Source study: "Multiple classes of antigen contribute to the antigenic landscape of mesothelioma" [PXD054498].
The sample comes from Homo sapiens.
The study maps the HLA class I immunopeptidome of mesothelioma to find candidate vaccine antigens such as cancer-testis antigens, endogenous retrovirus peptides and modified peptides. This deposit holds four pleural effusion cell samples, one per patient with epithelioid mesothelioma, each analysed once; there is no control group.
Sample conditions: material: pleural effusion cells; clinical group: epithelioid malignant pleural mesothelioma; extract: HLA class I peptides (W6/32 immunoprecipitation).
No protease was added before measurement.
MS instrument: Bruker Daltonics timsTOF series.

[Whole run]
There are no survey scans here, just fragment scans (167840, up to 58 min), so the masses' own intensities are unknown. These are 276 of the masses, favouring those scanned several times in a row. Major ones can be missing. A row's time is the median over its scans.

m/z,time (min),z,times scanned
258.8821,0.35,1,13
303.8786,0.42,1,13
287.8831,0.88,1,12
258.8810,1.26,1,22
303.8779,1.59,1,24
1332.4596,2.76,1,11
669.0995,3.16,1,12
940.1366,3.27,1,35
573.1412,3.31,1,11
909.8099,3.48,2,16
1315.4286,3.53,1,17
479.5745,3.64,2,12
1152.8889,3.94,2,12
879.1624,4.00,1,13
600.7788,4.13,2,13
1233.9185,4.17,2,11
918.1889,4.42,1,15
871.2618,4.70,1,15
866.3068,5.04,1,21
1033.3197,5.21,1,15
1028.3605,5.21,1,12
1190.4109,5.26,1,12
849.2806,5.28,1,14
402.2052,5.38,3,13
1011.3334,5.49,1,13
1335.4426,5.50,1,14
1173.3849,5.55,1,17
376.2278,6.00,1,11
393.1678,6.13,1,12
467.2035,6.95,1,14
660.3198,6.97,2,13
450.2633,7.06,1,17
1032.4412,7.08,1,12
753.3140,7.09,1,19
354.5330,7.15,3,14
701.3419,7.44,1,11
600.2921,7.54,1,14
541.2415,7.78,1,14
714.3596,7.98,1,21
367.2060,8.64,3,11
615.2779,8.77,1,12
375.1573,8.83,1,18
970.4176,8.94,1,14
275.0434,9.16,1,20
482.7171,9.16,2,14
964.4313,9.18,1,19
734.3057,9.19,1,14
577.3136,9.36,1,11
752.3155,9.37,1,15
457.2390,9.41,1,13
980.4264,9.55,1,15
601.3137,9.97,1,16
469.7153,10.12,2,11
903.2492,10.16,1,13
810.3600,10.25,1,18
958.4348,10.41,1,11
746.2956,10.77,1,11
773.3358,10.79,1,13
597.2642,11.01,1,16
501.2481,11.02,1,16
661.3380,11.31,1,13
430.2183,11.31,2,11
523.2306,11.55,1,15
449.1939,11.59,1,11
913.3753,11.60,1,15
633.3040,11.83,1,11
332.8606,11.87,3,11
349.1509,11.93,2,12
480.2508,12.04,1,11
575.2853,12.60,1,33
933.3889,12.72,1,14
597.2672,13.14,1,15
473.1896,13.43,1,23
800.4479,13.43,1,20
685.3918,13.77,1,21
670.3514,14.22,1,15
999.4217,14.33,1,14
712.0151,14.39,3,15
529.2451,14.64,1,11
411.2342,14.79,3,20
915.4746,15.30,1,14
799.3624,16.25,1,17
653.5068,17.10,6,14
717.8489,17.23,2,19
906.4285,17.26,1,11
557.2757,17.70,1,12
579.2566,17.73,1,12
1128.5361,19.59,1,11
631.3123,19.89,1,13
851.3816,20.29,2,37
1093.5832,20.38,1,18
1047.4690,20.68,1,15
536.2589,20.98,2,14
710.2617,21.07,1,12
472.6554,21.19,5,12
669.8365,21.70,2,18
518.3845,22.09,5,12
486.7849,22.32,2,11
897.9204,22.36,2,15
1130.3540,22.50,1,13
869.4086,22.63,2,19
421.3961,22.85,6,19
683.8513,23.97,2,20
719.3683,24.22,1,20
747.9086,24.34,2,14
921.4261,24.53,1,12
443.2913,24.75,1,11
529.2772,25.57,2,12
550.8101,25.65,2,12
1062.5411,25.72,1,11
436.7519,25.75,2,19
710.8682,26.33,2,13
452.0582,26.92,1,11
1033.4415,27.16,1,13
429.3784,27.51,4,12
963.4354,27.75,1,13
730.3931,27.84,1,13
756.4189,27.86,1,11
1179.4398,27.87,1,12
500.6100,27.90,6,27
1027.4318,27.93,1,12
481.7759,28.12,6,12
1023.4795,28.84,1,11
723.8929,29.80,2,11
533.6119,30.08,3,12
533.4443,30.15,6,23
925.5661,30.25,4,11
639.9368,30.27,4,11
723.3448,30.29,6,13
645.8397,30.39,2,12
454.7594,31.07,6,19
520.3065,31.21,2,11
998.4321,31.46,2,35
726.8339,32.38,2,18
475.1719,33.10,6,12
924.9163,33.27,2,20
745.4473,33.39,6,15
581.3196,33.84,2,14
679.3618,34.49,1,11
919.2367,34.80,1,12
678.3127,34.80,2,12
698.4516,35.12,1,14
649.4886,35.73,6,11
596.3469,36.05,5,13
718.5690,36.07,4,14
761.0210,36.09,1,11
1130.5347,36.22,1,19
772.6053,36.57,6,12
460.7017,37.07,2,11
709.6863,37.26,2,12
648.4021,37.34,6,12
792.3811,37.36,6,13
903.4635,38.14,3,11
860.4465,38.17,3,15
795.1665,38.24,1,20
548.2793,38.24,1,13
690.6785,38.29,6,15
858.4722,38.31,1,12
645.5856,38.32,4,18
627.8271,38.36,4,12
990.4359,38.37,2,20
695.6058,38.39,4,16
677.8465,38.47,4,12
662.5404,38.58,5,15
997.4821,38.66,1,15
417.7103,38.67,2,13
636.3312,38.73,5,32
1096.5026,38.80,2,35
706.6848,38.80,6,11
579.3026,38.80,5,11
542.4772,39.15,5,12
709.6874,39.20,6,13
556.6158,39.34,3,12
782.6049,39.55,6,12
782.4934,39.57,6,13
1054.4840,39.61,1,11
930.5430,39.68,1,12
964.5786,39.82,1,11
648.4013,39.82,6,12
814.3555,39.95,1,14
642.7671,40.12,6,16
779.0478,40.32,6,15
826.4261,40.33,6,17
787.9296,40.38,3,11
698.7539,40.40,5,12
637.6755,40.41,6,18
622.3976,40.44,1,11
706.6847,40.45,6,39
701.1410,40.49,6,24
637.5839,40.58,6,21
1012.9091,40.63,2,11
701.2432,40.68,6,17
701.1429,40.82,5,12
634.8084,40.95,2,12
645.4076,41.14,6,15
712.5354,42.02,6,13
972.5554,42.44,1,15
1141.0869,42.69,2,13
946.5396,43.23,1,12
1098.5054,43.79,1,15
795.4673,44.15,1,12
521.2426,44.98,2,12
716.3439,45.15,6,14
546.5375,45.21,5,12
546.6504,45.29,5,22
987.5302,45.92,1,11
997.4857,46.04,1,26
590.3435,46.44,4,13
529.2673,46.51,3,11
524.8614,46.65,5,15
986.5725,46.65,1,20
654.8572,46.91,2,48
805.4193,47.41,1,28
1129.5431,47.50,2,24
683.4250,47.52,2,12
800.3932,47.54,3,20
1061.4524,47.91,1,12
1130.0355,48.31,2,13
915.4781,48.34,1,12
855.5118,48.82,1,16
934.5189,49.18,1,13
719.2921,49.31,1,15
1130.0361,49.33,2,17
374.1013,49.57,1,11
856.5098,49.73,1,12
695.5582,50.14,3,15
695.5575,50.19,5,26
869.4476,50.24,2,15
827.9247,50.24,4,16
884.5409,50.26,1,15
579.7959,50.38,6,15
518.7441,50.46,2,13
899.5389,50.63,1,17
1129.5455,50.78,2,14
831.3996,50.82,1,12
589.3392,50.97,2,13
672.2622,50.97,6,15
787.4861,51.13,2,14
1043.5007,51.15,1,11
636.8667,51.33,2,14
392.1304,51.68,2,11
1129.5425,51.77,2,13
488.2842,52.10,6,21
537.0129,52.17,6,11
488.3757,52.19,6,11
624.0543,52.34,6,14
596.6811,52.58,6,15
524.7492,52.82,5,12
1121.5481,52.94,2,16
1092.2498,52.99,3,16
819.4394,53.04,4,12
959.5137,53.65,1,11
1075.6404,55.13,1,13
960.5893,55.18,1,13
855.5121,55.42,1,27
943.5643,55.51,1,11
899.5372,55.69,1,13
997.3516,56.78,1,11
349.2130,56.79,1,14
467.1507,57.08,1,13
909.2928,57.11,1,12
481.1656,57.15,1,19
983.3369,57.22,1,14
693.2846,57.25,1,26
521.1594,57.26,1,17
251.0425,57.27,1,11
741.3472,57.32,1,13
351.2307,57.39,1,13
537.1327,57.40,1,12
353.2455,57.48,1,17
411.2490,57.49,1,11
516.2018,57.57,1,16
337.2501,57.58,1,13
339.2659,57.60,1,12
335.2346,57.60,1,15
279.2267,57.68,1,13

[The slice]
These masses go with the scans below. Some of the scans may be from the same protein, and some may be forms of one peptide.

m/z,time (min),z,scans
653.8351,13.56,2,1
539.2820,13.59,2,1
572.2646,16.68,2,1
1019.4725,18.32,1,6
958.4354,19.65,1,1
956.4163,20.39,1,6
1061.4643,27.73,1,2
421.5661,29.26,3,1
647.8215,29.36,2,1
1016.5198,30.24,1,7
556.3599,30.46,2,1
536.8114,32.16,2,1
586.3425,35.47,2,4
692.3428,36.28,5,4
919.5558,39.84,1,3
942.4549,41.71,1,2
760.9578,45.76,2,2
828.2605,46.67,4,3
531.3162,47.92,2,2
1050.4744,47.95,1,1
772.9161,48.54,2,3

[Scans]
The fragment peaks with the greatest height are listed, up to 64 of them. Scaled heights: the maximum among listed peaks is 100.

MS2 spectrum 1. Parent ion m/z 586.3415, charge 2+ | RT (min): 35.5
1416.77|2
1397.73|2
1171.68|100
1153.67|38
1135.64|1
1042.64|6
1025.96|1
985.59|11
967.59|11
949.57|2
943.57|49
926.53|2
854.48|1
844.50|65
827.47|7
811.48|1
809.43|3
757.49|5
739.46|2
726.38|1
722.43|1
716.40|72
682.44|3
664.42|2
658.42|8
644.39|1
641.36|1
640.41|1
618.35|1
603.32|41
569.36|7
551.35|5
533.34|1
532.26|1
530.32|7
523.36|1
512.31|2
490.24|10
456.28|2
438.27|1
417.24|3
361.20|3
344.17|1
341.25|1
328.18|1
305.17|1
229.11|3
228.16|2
Possible peptides:
  EVVKILERW (prob. 99%)
Protein: Membrane-associated phosphatidylinositol transfer protein 1 (PITPNM1, O00562)
Peak identities:
361.20 → y2
490.24 → y3
603.32 → y4
716.40 → y5
844.50 → y6
943.57 → y7
1042.64 → y8
229.11 → b2
328.18 → b3
456.28 → b4
569.36 → b5
682.44 → b6
811.48 → b7
967.59 → b8
344.17 → y2-17
827.47 → y6-17
926.53 → y7-17
438.27 → b4-18
551.35 → b5-18
664.42 → b6-18
949.57 → b8-18
1171.68 → precursor
228.16 → int VK
341.25 → int VKI
512.31 → int ILER

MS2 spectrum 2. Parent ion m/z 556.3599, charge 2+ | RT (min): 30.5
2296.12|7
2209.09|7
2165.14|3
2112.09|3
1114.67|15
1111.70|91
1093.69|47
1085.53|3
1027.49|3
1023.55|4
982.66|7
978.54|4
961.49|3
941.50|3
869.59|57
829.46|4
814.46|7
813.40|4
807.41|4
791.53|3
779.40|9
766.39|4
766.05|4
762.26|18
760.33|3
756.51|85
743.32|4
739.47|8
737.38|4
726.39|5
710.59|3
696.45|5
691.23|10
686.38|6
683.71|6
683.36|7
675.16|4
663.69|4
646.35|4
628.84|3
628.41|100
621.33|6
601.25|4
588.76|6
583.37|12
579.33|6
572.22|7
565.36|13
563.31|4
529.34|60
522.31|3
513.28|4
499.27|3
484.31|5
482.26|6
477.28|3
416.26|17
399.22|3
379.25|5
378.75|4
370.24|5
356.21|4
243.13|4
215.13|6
Possible peptides:
  ELIKVLIQR (prob. 99%)
Protein: DNA topoisomerase 2-alpha (TOP2A, P11388)
Peak identities:
416.26 → y3
529.34 → y4
628.41 → y5
756.51 → y6
378.75 → y6^2+
869.59 → y7
982.66 → y8
243.13 → b2
356.21 → b3
484.31 → b4
583.37 → b5
696.45 → b6
399.22 → y3-17
739.47 → y6-17
370.24 → y6-17^2+
565.36 → b5-18
791.53 → b7-18
215.13 → a2
1111.70 → precursor

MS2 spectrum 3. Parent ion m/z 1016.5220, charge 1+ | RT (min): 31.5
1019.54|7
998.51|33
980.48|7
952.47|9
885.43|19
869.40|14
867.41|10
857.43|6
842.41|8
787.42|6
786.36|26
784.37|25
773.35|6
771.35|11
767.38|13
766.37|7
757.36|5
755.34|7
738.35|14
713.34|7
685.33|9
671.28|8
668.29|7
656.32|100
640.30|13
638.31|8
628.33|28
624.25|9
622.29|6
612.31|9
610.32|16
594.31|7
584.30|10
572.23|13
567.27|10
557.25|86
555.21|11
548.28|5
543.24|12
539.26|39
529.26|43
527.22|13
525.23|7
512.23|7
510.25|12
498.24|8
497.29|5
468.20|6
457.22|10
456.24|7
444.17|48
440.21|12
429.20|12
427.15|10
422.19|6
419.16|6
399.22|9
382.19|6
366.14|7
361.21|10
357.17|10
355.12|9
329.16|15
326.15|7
Possible peptides:
  AEQDLVQTL (prob. 99%)
Protein: Serine/threonine-protein kinase 26 (STK26, Q9P289)
Peak identities:
361.21 → y3
444.17 → b4
557.25 → b5
656.32 → b6
784.37 → b7
885.43 → b8
427.15 → b4-17
638.31 → b6-18
766.37 → b7-18
867.41 → b8-18
529.26 → a5
628.33 → a6
857.43 → a8
998.51 → precursor-18
357.17 → int QDL
456.24 → int QDLV

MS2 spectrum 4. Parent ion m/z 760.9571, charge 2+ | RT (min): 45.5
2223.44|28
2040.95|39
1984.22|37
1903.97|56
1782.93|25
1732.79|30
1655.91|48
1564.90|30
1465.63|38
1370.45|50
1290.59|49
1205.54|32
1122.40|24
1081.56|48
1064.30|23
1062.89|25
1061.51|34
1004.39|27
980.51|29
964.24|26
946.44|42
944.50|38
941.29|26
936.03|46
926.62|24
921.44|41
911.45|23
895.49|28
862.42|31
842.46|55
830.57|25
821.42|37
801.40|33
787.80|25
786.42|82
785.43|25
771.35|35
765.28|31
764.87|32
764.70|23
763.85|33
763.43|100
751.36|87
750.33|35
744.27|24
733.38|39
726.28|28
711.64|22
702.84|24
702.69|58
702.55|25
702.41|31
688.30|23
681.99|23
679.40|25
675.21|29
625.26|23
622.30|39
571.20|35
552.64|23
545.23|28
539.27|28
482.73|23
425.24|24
Possible peptides: no confident match

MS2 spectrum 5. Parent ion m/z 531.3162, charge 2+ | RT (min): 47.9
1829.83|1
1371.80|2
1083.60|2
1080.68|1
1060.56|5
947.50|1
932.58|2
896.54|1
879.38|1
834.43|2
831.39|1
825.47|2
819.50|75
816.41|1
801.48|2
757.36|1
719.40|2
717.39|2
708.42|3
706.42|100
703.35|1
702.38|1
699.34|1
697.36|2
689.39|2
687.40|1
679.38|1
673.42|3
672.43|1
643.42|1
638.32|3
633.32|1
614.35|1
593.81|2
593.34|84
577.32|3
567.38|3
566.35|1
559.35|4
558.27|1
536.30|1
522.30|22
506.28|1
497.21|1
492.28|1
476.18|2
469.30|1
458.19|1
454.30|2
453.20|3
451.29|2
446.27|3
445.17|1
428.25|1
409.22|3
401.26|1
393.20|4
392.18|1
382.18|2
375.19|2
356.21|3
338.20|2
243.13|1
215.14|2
Possible peptides:
  EIILAIRSF (prob. 99%)
Protein: Tetratricopeptide repeat protein 33 (TTC33, Q6PID6)
Peak identities:
409.22 → y3
522.30 → y4
593.34 → y5
706.42 → y6
819.50 → y7
932.58 → y8
356.21 → b3
469.30 → b4
896.54 → b8
689.39 → y6-17
801.48 → y7-18
451.29 → b4-18
215.14 → a2
454.30 → int LAIR

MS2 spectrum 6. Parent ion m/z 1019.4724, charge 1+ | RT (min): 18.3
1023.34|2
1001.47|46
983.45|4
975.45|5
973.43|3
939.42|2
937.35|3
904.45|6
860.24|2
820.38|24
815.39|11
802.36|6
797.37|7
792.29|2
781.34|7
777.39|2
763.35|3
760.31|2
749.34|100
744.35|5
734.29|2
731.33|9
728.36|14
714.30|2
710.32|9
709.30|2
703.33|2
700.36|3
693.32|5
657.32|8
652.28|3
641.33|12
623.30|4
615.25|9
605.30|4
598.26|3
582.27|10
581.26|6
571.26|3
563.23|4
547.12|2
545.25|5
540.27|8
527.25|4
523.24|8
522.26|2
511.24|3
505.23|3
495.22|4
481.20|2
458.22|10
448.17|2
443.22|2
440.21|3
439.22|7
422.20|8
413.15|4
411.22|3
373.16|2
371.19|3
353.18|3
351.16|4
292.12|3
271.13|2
Possible peptides:
  QAAPATTSSW (prob. 99%)
Protein: Membrane-associated phosphatidylinositol transfer protein 1 (PITPNM1, O00562)
Peak identities:
292.12 → y2
581.26 → y5
652.28 → y6
749.34 → y7
820.38 → y8
271.13 → b3
439.22 → b5
540.27 → b6
641.33 → b7
728.36 → b8
815.39 → b9
563.23 → y5-18
731.33 → y7-18
802.36 → y8-18
422.20 → b5-17
522.26 → b6-18
523.24 → b6-17
623.30 → b7-18
710.32 → b8-18
797.37 → b9-18
700.36 → a8
1001.47 → precursor-18
371.19 → int PATT
458.22 → int PATTS
545.25 → int PATTSS
440.21 → b5 M+1
Likely also present: DQKADVSAW (1+), giving b4 443.22, b6 657.32, b7 744.35, y8 904.45

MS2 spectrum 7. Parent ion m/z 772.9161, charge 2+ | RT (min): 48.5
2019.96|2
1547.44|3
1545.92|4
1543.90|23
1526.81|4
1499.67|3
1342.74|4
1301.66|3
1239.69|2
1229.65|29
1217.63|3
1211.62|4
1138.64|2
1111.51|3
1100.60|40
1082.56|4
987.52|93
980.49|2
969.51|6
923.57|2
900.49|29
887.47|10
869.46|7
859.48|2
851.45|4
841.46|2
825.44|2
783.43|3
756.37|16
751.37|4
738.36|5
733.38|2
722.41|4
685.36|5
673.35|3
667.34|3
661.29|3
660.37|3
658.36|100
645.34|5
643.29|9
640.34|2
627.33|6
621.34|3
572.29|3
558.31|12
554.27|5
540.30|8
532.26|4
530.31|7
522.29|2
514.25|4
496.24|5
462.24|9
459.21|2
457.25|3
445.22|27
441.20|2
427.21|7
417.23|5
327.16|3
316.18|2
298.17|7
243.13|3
Possible peptides:
  TTIEISELPVRTW (prob. 99%)
Protein: DNA topoisomerase 2-alpha (TOP2A, P11388)
Peak identities:
462.24 → y3
658.36 → y5
900.49 → y7
987.52 → y8
1100.60 → y9
1229.65 → y10
1342.74 → y11
316.18 → b3
445.22 → b4
558.31 → b5
645.34 → b6
887.47 → b8
1239.69 → b11
969.51 → y8-18
1211.62 → y10-18
298.17 → b3-18
427.21 → b4-18
540.30 → b5-18
627.33 → b6-18
756.37 → b7-18
869.46 → b8-18
417.23 → a4
530.31 → a5
859.48 → a8
243.13 → int IE
459.21 → int EISE

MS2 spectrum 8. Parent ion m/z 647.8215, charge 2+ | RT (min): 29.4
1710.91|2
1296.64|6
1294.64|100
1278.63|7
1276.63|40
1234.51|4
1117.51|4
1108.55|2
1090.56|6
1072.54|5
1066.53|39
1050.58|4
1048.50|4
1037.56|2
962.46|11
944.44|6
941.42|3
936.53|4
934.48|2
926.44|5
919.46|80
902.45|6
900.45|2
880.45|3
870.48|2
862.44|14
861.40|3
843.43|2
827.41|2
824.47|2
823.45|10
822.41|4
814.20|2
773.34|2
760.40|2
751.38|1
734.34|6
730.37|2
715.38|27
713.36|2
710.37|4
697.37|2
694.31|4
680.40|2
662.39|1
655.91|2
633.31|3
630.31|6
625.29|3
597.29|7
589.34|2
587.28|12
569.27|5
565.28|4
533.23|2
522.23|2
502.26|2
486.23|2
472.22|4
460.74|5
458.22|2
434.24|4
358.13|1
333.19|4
Possible peptides:
  EVFPKEMTKW (prob. 99%)
Protein: Membrane-associated phosphatidylinositol transfer protein 1 (PITPNM1, O00562)
Peak identities:
333.19 → y2
434.24 → y3
565.28 → y4
694.31 → y5
822.41 → y6
919.46 → y7
1066.53 → y8
730.37 → b6
861.40 → b7
962.46 → b8
1090.56 → b9
902.45 → y7-17
1048.50 → y8-18
713.36 → b6-17
944.44 → b8-18
1072.54 → b9-18
934.48 → a8
1294.64 → precursor
486.23 → int PKEM
502.26 → int FPKE
587.28 → int PKEMT
715.38 → int PKEMTK

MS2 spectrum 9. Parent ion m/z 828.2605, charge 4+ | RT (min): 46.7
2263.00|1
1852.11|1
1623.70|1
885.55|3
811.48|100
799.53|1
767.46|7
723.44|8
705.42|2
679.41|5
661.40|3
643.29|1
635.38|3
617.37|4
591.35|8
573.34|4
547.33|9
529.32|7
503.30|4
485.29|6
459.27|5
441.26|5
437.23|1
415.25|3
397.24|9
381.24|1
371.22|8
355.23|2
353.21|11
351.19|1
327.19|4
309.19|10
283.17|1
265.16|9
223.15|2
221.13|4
Possible peptides: unknown

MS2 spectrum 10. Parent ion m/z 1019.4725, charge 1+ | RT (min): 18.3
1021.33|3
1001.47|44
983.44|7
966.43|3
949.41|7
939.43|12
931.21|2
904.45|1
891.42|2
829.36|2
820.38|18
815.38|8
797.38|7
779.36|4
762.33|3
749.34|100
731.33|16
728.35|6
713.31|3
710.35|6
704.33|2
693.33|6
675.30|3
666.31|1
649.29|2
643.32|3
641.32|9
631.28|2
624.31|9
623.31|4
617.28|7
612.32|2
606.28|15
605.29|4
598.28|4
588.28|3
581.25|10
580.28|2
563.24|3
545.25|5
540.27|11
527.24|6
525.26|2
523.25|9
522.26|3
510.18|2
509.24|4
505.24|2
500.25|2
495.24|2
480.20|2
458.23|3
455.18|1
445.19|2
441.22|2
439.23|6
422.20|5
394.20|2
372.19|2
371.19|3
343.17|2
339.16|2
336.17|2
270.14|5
Same precursor as scan 6 and at about the same time. Shared peaks include that scan's b5, b6, b7, b8, b9, y5, y7 and y8.
Possible peptides:
  QAAPATTSSW (prob. 99%)
Protein: Membrane-associated phosphatidylinositol transfer protein 1 (PITPNM1, O00562)
Peak identities:
480.20 → y4
581.25 → y5
749.34 → y7
820.38 → y8
891.42 → y9
439.23 → b5
540.27 → b6
641.32 → b7
728.35 → b8
815.38 → b9
563.24 → y5-18
731.33 → y7-18
422.20 → b5-17
522.26 → b6-18
523.25 → b6-17
623.31 → b7-18
710.35 → b8-18
797.38 → b9-18
1001.47 → precursor-18
270.14 → int PAT
371.19 → int PATT
458.23 → int PATTS
545.25 → int PATTSS

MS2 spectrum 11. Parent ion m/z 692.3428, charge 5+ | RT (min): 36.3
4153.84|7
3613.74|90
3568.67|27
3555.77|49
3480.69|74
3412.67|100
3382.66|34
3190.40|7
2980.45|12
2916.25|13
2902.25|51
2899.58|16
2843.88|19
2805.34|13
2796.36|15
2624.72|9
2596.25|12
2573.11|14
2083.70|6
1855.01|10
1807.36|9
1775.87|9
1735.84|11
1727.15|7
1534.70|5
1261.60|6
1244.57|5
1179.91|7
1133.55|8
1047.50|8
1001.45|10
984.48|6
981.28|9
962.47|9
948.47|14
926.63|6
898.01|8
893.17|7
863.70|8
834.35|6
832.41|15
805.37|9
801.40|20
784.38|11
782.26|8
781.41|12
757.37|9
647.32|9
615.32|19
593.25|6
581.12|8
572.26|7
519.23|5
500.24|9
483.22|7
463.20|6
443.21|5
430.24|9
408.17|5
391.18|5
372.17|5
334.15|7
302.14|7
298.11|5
Possible peptides: unknown

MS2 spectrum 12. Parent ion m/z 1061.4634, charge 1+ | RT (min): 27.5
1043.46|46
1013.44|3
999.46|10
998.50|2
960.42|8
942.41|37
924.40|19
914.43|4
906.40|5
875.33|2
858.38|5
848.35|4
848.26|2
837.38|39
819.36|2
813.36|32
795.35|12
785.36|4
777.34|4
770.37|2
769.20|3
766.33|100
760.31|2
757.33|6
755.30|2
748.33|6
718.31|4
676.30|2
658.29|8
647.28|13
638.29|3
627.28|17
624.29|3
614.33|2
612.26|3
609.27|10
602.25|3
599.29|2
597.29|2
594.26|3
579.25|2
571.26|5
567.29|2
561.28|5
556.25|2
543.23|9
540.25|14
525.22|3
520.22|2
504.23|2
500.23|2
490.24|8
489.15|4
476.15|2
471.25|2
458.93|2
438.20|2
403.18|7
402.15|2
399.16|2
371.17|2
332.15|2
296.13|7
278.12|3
Possible peptides:
  HSAPFSWET (prob. 99%)
Protein: Uncharacterized protein C1orf198 (C1orf198, Q9H425)
Peak identities:
766.33 → y6
837.38 → y7
924.40 → y8
296.13 → b3
540.25 → b5
627.28 → b6
813.36 → b7
942.41 → b8
748.33 → y6-18
819.36 → y7-18
906.40 → y8-18
609.27 → b6-18
795.35 → b7-18
599.29 → a6
785.36 → a7
1043.46 → precursor-18
647.28 → int PFSWE

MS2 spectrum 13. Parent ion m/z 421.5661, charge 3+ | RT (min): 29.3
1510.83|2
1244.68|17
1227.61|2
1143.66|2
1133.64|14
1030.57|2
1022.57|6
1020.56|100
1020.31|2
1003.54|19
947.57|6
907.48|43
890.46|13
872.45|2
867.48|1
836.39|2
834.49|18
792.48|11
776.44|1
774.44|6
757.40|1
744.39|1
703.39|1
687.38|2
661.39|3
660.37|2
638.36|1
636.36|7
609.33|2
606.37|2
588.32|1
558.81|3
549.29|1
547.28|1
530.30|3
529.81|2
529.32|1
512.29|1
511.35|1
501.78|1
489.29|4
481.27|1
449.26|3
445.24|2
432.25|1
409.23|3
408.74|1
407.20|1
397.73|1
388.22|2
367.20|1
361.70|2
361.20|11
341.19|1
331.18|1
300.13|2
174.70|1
Possible peptides:
  ELIDRFKRW (prob. 99%)
Protein: Serine/threonine-protein kinase 26 (STK26, Q9P289)
Peak identities:
361.20 → y2
489.29 → y3
636.36 → y4
792.48 → y5
907.48 → y6
1020.56 → y7
1133.64 → y8
529.81 → b8^2+
388.22 → y5-17^2+
890.46 → y6-17
445.24 → y6-18^2+
1003.54 → y7-17
501.78 → y7-18^2+
558.81 → y8-17^2+
609.33 → b5-18
757.40 → b6-17

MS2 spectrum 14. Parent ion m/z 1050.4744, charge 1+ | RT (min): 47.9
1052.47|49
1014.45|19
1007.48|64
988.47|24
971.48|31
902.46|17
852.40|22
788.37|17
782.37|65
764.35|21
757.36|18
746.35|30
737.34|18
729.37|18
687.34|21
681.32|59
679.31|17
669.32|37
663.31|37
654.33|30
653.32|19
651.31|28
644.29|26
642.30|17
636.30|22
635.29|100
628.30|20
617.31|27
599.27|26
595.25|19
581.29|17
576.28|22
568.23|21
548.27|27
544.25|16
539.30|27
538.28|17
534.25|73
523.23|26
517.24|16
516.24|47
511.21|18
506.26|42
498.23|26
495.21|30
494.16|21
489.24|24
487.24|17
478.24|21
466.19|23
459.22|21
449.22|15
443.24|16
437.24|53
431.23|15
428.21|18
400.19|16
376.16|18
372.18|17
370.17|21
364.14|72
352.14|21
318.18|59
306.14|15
Possible peptides:
  SEFLGFTSY (prob. 99%)
Protein: Protein DBF4 homolog A (DBF4, Q9UBU7)
Peak identities:
370.17 → y3
517.24 → y4
687.34 → y6
364.14 → b3
534.25 → b5
681.32 → b6
782.37 → b7
669.32 → y6-18
459.22 → b4-18
516.24 → b5-18
663.31 → b6-18
764.35 → b7-18
506.26 → a5
653.32 → a6
318.18 → int FLG

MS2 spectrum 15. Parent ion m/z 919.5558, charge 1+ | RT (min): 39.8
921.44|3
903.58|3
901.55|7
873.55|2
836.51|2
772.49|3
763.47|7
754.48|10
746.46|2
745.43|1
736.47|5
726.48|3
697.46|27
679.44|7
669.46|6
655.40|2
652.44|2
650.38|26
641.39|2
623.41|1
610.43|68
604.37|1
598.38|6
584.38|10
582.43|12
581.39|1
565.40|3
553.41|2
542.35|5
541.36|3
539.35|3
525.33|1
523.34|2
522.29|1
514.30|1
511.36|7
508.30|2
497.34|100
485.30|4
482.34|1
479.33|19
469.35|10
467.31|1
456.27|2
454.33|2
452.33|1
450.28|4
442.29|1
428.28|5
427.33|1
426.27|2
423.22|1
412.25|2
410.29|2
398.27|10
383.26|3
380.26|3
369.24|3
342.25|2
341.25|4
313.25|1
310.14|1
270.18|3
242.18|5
Possible peptides:
  GVIKVISGF (prob. 99%)
Protein: Nucleolar complex protein 3 homolog (NOC3L, Q8WTT2)
Peak identities:
310.14 → y3
423.22 → y4
522.29 → y5
650.38 → y6
763.47 → y7
270.18 → b3
398.27 → b4
497.34 → b5
610.43 → b6
697.46 → b7
754.48 → b8
380.26 → b4-18
479.33 → b5-18
679.44 → b7-18
736.47 → b8-18
242.18 → a3
469.35 → a5
582.43 → a6
669.46 → a7
726.48 → a8
901.55 → precursor-18
341.25 → int VIK
428.28 → int KVIS
454.33 → int IKVI
342.25 → int VIK M+1

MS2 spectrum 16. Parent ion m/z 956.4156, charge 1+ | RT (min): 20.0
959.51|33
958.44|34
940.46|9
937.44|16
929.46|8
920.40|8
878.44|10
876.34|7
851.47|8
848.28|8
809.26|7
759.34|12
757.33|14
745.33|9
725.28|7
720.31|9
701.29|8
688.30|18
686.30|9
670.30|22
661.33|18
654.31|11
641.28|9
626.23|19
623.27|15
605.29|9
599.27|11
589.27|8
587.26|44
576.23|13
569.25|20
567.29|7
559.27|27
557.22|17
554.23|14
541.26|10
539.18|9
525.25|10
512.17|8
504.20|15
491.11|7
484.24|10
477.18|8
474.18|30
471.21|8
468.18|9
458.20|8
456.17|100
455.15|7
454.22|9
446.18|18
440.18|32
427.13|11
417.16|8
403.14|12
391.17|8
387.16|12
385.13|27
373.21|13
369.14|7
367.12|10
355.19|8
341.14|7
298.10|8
Possible peptides:
  DEASAITSY (prob. 99%)
Protein: Protein FAM199X (FAM199X, Q6PEV8)
Peak identities:
403.14 → b4
474.18 → b5
587.26 → b6
688.30 → b7
385.13 → b4-18
456.17 → b5-18
569.25 → b6-18
670.30 → b7-18
757.33 → b8-18
559.27 → a6
373.21 → int SAIT

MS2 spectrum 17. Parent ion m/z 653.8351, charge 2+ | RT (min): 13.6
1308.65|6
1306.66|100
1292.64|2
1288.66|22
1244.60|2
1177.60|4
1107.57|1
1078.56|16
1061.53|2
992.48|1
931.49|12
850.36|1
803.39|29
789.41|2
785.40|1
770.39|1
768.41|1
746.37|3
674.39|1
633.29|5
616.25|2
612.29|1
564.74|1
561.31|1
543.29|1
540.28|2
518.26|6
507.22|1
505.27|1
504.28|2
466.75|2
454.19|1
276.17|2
Possible peptides:
  EVFKGIDNRTQ (prob. 99%)
Protein: Serine/threonine-protein kinase 26 (STK26, Q9P289) (or a close relative)
Peak identities:
518.26 → y4
633.29 → y5
746.37 → y6
803.39 → y7
931.49 → y8
1078.56 → y9
1177.60 → y10
504.28 → b4
561.31 → b5
674.39 → b6
789.41 → b7
616.25 → y5-17
785.40 → y7-18
1061.53 → y9-17
543.29 → b5-18
1306.66 → precursor

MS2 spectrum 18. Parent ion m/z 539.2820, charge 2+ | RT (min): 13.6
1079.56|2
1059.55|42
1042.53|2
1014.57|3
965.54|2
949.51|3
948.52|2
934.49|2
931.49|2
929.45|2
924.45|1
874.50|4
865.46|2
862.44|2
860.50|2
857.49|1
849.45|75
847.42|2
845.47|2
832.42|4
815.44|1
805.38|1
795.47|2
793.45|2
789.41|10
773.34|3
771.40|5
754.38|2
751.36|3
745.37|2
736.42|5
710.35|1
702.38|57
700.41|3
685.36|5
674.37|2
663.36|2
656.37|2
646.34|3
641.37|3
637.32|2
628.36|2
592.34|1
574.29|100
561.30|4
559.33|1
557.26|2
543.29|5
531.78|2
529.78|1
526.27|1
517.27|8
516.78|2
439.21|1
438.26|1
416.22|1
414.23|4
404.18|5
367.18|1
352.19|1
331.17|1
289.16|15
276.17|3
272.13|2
Relative to scan 17, the neutral mass is about 229.11 Da lighter. The peaks in common include scan 17's b5 and b7. Moved by the same mass: scan 17's y4 to 289.16 (y2 here), y5 to 404.18 (y3 here), y6 to 517.27 (y4 here), y7 to 574.29 (y5 here), y8 to 702.38 (y6 here).
Possible peptides:
  EVFKGIDNR (prob. 99%)
Protein: Serine/threonine-protein kinase 26 (STK26, Q9P289) (or a close relative)
Peak identities:
289.16 → y2
404.18 → y3
517.27 → y4
574.29 → y5
702.38 → y6
849.45 → y7
948.52 → y8
561.30 → b5
789.41 → b7
272.13 → y2-17
557.26 → y5-17
685.36 → y6-17
832.42 → y7-17
416.22 → y7-18^2+
931.49 → y8-17
543.29 → b5-18
656.37 → b6-18
771.40 → b7-18
276.17 → int FK
414.23 → int KGID

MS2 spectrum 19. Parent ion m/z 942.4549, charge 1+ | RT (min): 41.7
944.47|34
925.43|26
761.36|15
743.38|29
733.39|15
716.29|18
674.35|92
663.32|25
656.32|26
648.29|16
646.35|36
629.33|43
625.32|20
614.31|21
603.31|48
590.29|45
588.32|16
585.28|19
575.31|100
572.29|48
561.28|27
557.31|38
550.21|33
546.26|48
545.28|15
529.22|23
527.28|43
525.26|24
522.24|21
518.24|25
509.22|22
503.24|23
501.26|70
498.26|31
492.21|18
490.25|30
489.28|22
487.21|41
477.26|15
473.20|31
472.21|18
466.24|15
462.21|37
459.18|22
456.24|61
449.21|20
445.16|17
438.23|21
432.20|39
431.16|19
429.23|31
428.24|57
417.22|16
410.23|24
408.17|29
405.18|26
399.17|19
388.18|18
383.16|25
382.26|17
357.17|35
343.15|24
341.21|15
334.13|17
Possible peptides:
  GELGVFASY (prob. 85%)
  NIEVAFSY (prob. 15%)
The evidence is split between these peptides.
Protein: NIPA-like protein 3 (NIPAL3, Q6P499)
Peak identities (top candidate):
487.21 → y4
357.17 → b4
456.24 → b5
603.31 → b6
674.35 → b7
761.36 → b8
438.23 → b5-18
585.28 → b6-18
656.32 → b7-18
743.38 → b8-18
428.24 → a5
575.31 → a6
646.35 → a7
733.39 → a8
925.43 → precursor-17

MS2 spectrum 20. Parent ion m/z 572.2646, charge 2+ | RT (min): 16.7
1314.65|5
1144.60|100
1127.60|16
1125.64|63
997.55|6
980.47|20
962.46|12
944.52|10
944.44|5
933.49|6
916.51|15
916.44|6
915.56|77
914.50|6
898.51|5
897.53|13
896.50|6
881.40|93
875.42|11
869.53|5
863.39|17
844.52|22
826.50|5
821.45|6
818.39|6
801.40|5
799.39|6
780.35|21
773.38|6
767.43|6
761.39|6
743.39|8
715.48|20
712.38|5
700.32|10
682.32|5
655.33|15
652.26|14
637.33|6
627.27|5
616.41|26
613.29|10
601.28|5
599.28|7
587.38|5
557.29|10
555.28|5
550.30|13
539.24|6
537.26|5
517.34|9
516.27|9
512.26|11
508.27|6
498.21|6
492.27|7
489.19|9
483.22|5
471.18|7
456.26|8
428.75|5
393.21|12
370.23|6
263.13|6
Possible peptides:
  YVTKYYGSY (prob. 99%)
Protein: Serine/threonine-protein kinase 26 (STK26, Q9P289) (or a close relative)
Peak identities:
489.19 → y4
652.26 → y5
780.35 → y6
881.40 → y7
980.47 → y8
263.13 → b2
492.27 → b4
655.33 → b5
818.39 → b6
875.42 → b7
962.46 → b8
471.18 → y4-18
863.39 → y7-18
637.33 → b5-18
801.40 → b6-17
944.44 → b8-18
393.21 → int TKY

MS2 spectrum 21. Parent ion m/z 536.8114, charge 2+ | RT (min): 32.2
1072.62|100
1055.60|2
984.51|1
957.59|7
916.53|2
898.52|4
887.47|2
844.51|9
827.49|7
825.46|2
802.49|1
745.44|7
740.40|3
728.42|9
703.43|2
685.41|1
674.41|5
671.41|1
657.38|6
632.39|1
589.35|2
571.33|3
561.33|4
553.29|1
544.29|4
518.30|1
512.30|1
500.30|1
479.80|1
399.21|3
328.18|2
Possible peptides:
  DIVALMVRR (prob. 99%)
Protein: DNA topoisomerase 2-alpha (TOP2A, P11388)
Peak identities:
561.33 → y4
674.41 → y5
745.44 → y6
844.51 → y7
957.59 → y8
328.18 → b3
399.21 → b4
512.30 → b5
898.52 → b8
544.29 → y4-17
657.38 → y5-17
728.42 → y6-17
827.49 → y7-17
1072.62 → precursor
500.30 → int LMVR

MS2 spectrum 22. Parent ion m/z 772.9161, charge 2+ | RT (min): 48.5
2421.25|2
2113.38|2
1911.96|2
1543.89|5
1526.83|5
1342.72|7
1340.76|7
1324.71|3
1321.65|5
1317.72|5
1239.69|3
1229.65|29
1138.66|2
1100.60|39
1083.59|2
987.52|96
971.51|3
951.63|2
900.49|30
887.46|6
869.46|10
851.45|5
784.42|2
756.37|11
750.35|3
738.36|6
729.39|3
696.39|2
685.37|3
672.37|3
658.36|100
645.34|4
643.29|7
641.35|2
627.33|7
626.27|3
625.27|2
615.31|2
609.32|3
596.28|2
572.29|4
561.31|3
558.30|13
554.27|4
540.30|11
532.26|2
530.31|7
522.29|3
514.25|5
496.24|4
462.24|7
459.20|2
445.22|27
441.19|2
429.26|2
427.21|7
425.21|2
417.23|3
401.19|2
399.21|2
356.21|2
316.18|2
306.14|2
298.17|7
The same precursor as scan 7 and at about the same time. Shared peaks include that scan's b11, y3, y5, y7, y8, y9, y10 and y11.
Possible peptides:
  TTIEISELPVRTW (prob. 99%)
Protein: DNA topoisomerase 2-alpha (TOP2A, P11388)
Peak identities:
306.14 → y2
462.24 → y3
561.31 → y4
658.36 → y5
900.49 → y7
987.52 → y8
1100.60 → y9
1229.65 → y10
615.31 → y10^2+
1342.72 → y11
316.18 → b3
445.22 → b4
558.30 → b5
645.34 → b6
887.46 → b8
1083.59 → b10
1239.69 → b11
1340.76 → b12
641.35 → y5-17
1324.71 → y11-18
298.17 → b3-18
427.21 → b4-18
540.30 → b5-18
627.33 → b6-18
756.37 → b7-18
869.46 → b8-18
417.23 → a4
530.31 → a5
356.21 → int IEI
459.20 → int EISE

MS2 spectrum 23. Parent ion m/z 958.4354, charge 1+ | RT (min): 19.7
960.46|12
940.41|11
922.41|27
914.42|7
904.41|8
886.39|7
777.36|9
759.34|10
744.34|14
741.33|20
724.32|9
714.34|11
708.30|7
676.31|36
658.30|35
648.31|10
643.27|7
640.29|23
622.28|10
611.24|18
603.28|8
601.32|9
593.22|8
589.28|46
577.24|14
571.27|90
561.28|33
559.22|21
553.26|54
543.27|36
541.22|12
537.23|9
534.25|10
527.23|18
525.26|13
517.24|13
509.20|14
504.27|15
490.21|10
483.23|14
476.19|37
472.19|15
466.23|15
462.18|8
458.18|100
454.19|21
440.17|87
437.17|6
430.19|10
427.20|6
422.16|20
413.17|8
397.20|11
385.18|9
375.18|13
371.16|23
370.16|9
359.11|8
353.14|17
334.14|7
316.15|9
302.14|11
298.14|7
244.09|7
Possible peptides:
  DVSSSISTY (prob. 99%)
Protein: Protein FAM199X (FAM199X, Q6PEV8)
Peak identities:
370.16 → y3
483.23 → y4
744.34 → y7
302.14 → b3
476.19 → b5
589.28 → b6
676.31 → b7
777.36 → b8
371.16 → b4-18
458.18 → b5-18
571.27 → b6-18
658.30 → b7-18
759.34 → b8-18
561.28 → a6
648.31 → a7
940.41 → precursor-18
375.18 → int SSSI

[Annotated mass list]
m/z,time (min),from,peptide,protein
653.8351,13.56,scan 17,EVFKGIDNRTQ,STK26 (or a close relative)
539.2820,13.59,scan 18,EVFKGIDNR,STK26 (or a close relative)
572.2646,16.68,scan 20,YVTKYYGSY,STK26 (or a close relative)
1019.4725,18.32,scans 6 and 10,QAAPATTSSW,PITPNM1
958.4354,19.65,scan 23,DVSSSISTY,FAM199X
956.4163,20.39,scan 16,DEASAITSY,FAM199X
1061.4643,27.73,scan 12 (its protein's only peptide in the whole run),HSAPFSWET,C1orf198 (rests on one peptide)
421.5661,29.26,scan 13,ELIDRFKRW,STK26
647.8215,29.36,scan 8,EVFPKEMTKW,PITPNM1
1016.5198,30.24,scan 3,AEQDLVQTL,STK26
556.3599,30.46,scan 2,ELIKVLIQR,TOP2A
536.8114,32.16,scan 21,DIVALMVRR,TOP2A
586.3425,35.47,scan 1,EVVKILERW,PITPNM1
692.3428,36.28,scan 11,unlabelled,-
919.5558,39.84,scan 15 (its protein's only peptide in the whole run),GVIKVISGF,NOC3L (rests on one peptide)
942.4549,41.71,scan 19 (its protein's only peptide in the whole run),GELGVFASY,NIPAL3 (rests on one peptide)
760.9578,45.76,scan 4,unlabelled,-
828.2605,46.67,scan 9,unlabelled,-
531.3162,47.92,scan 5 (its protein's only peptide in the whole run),EIILAIRSF,TTC33 (rests on one peptide)
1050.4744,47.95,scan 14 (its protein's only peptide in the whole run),SEFLGFTSY,DBF4 (rests on one peptide)
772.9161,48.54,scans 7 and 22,TTIEISELPVRTW,TOP2A

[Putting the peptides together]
- Scans 1, 6, 8 and 10: 3 peptides of Membrane-associated phosphatidylinositol transfer protein 1 (PITPNM1, O00562). These scans cover residues 362-371, 649-658 and 824-832 of its 1244 residues.
- Scans 2, 7, 21 and 22: 3 peptides of DNA topoisomerase 2-alpha (TOP2A, P11388). These scans cover residues 234-242, 919-931 and 1072-1080 of its 1531 residues.
- Scans 3, 13, 17, 18 and 20: 5 peptides of Serine/threonine-protein kinase 26 (STK26, Q9P289). These scans cover residues 37-47, 81-89, 286-294 and 342-350 of its 416 residues. 3 of the peptides could also come from a close relative.
- Scans 16 and 23: 2 peptides of Protein FAM199X (FAM199X, Q6PEV8). These scans cover residues 3-11 and 120-128 of its 388 residues.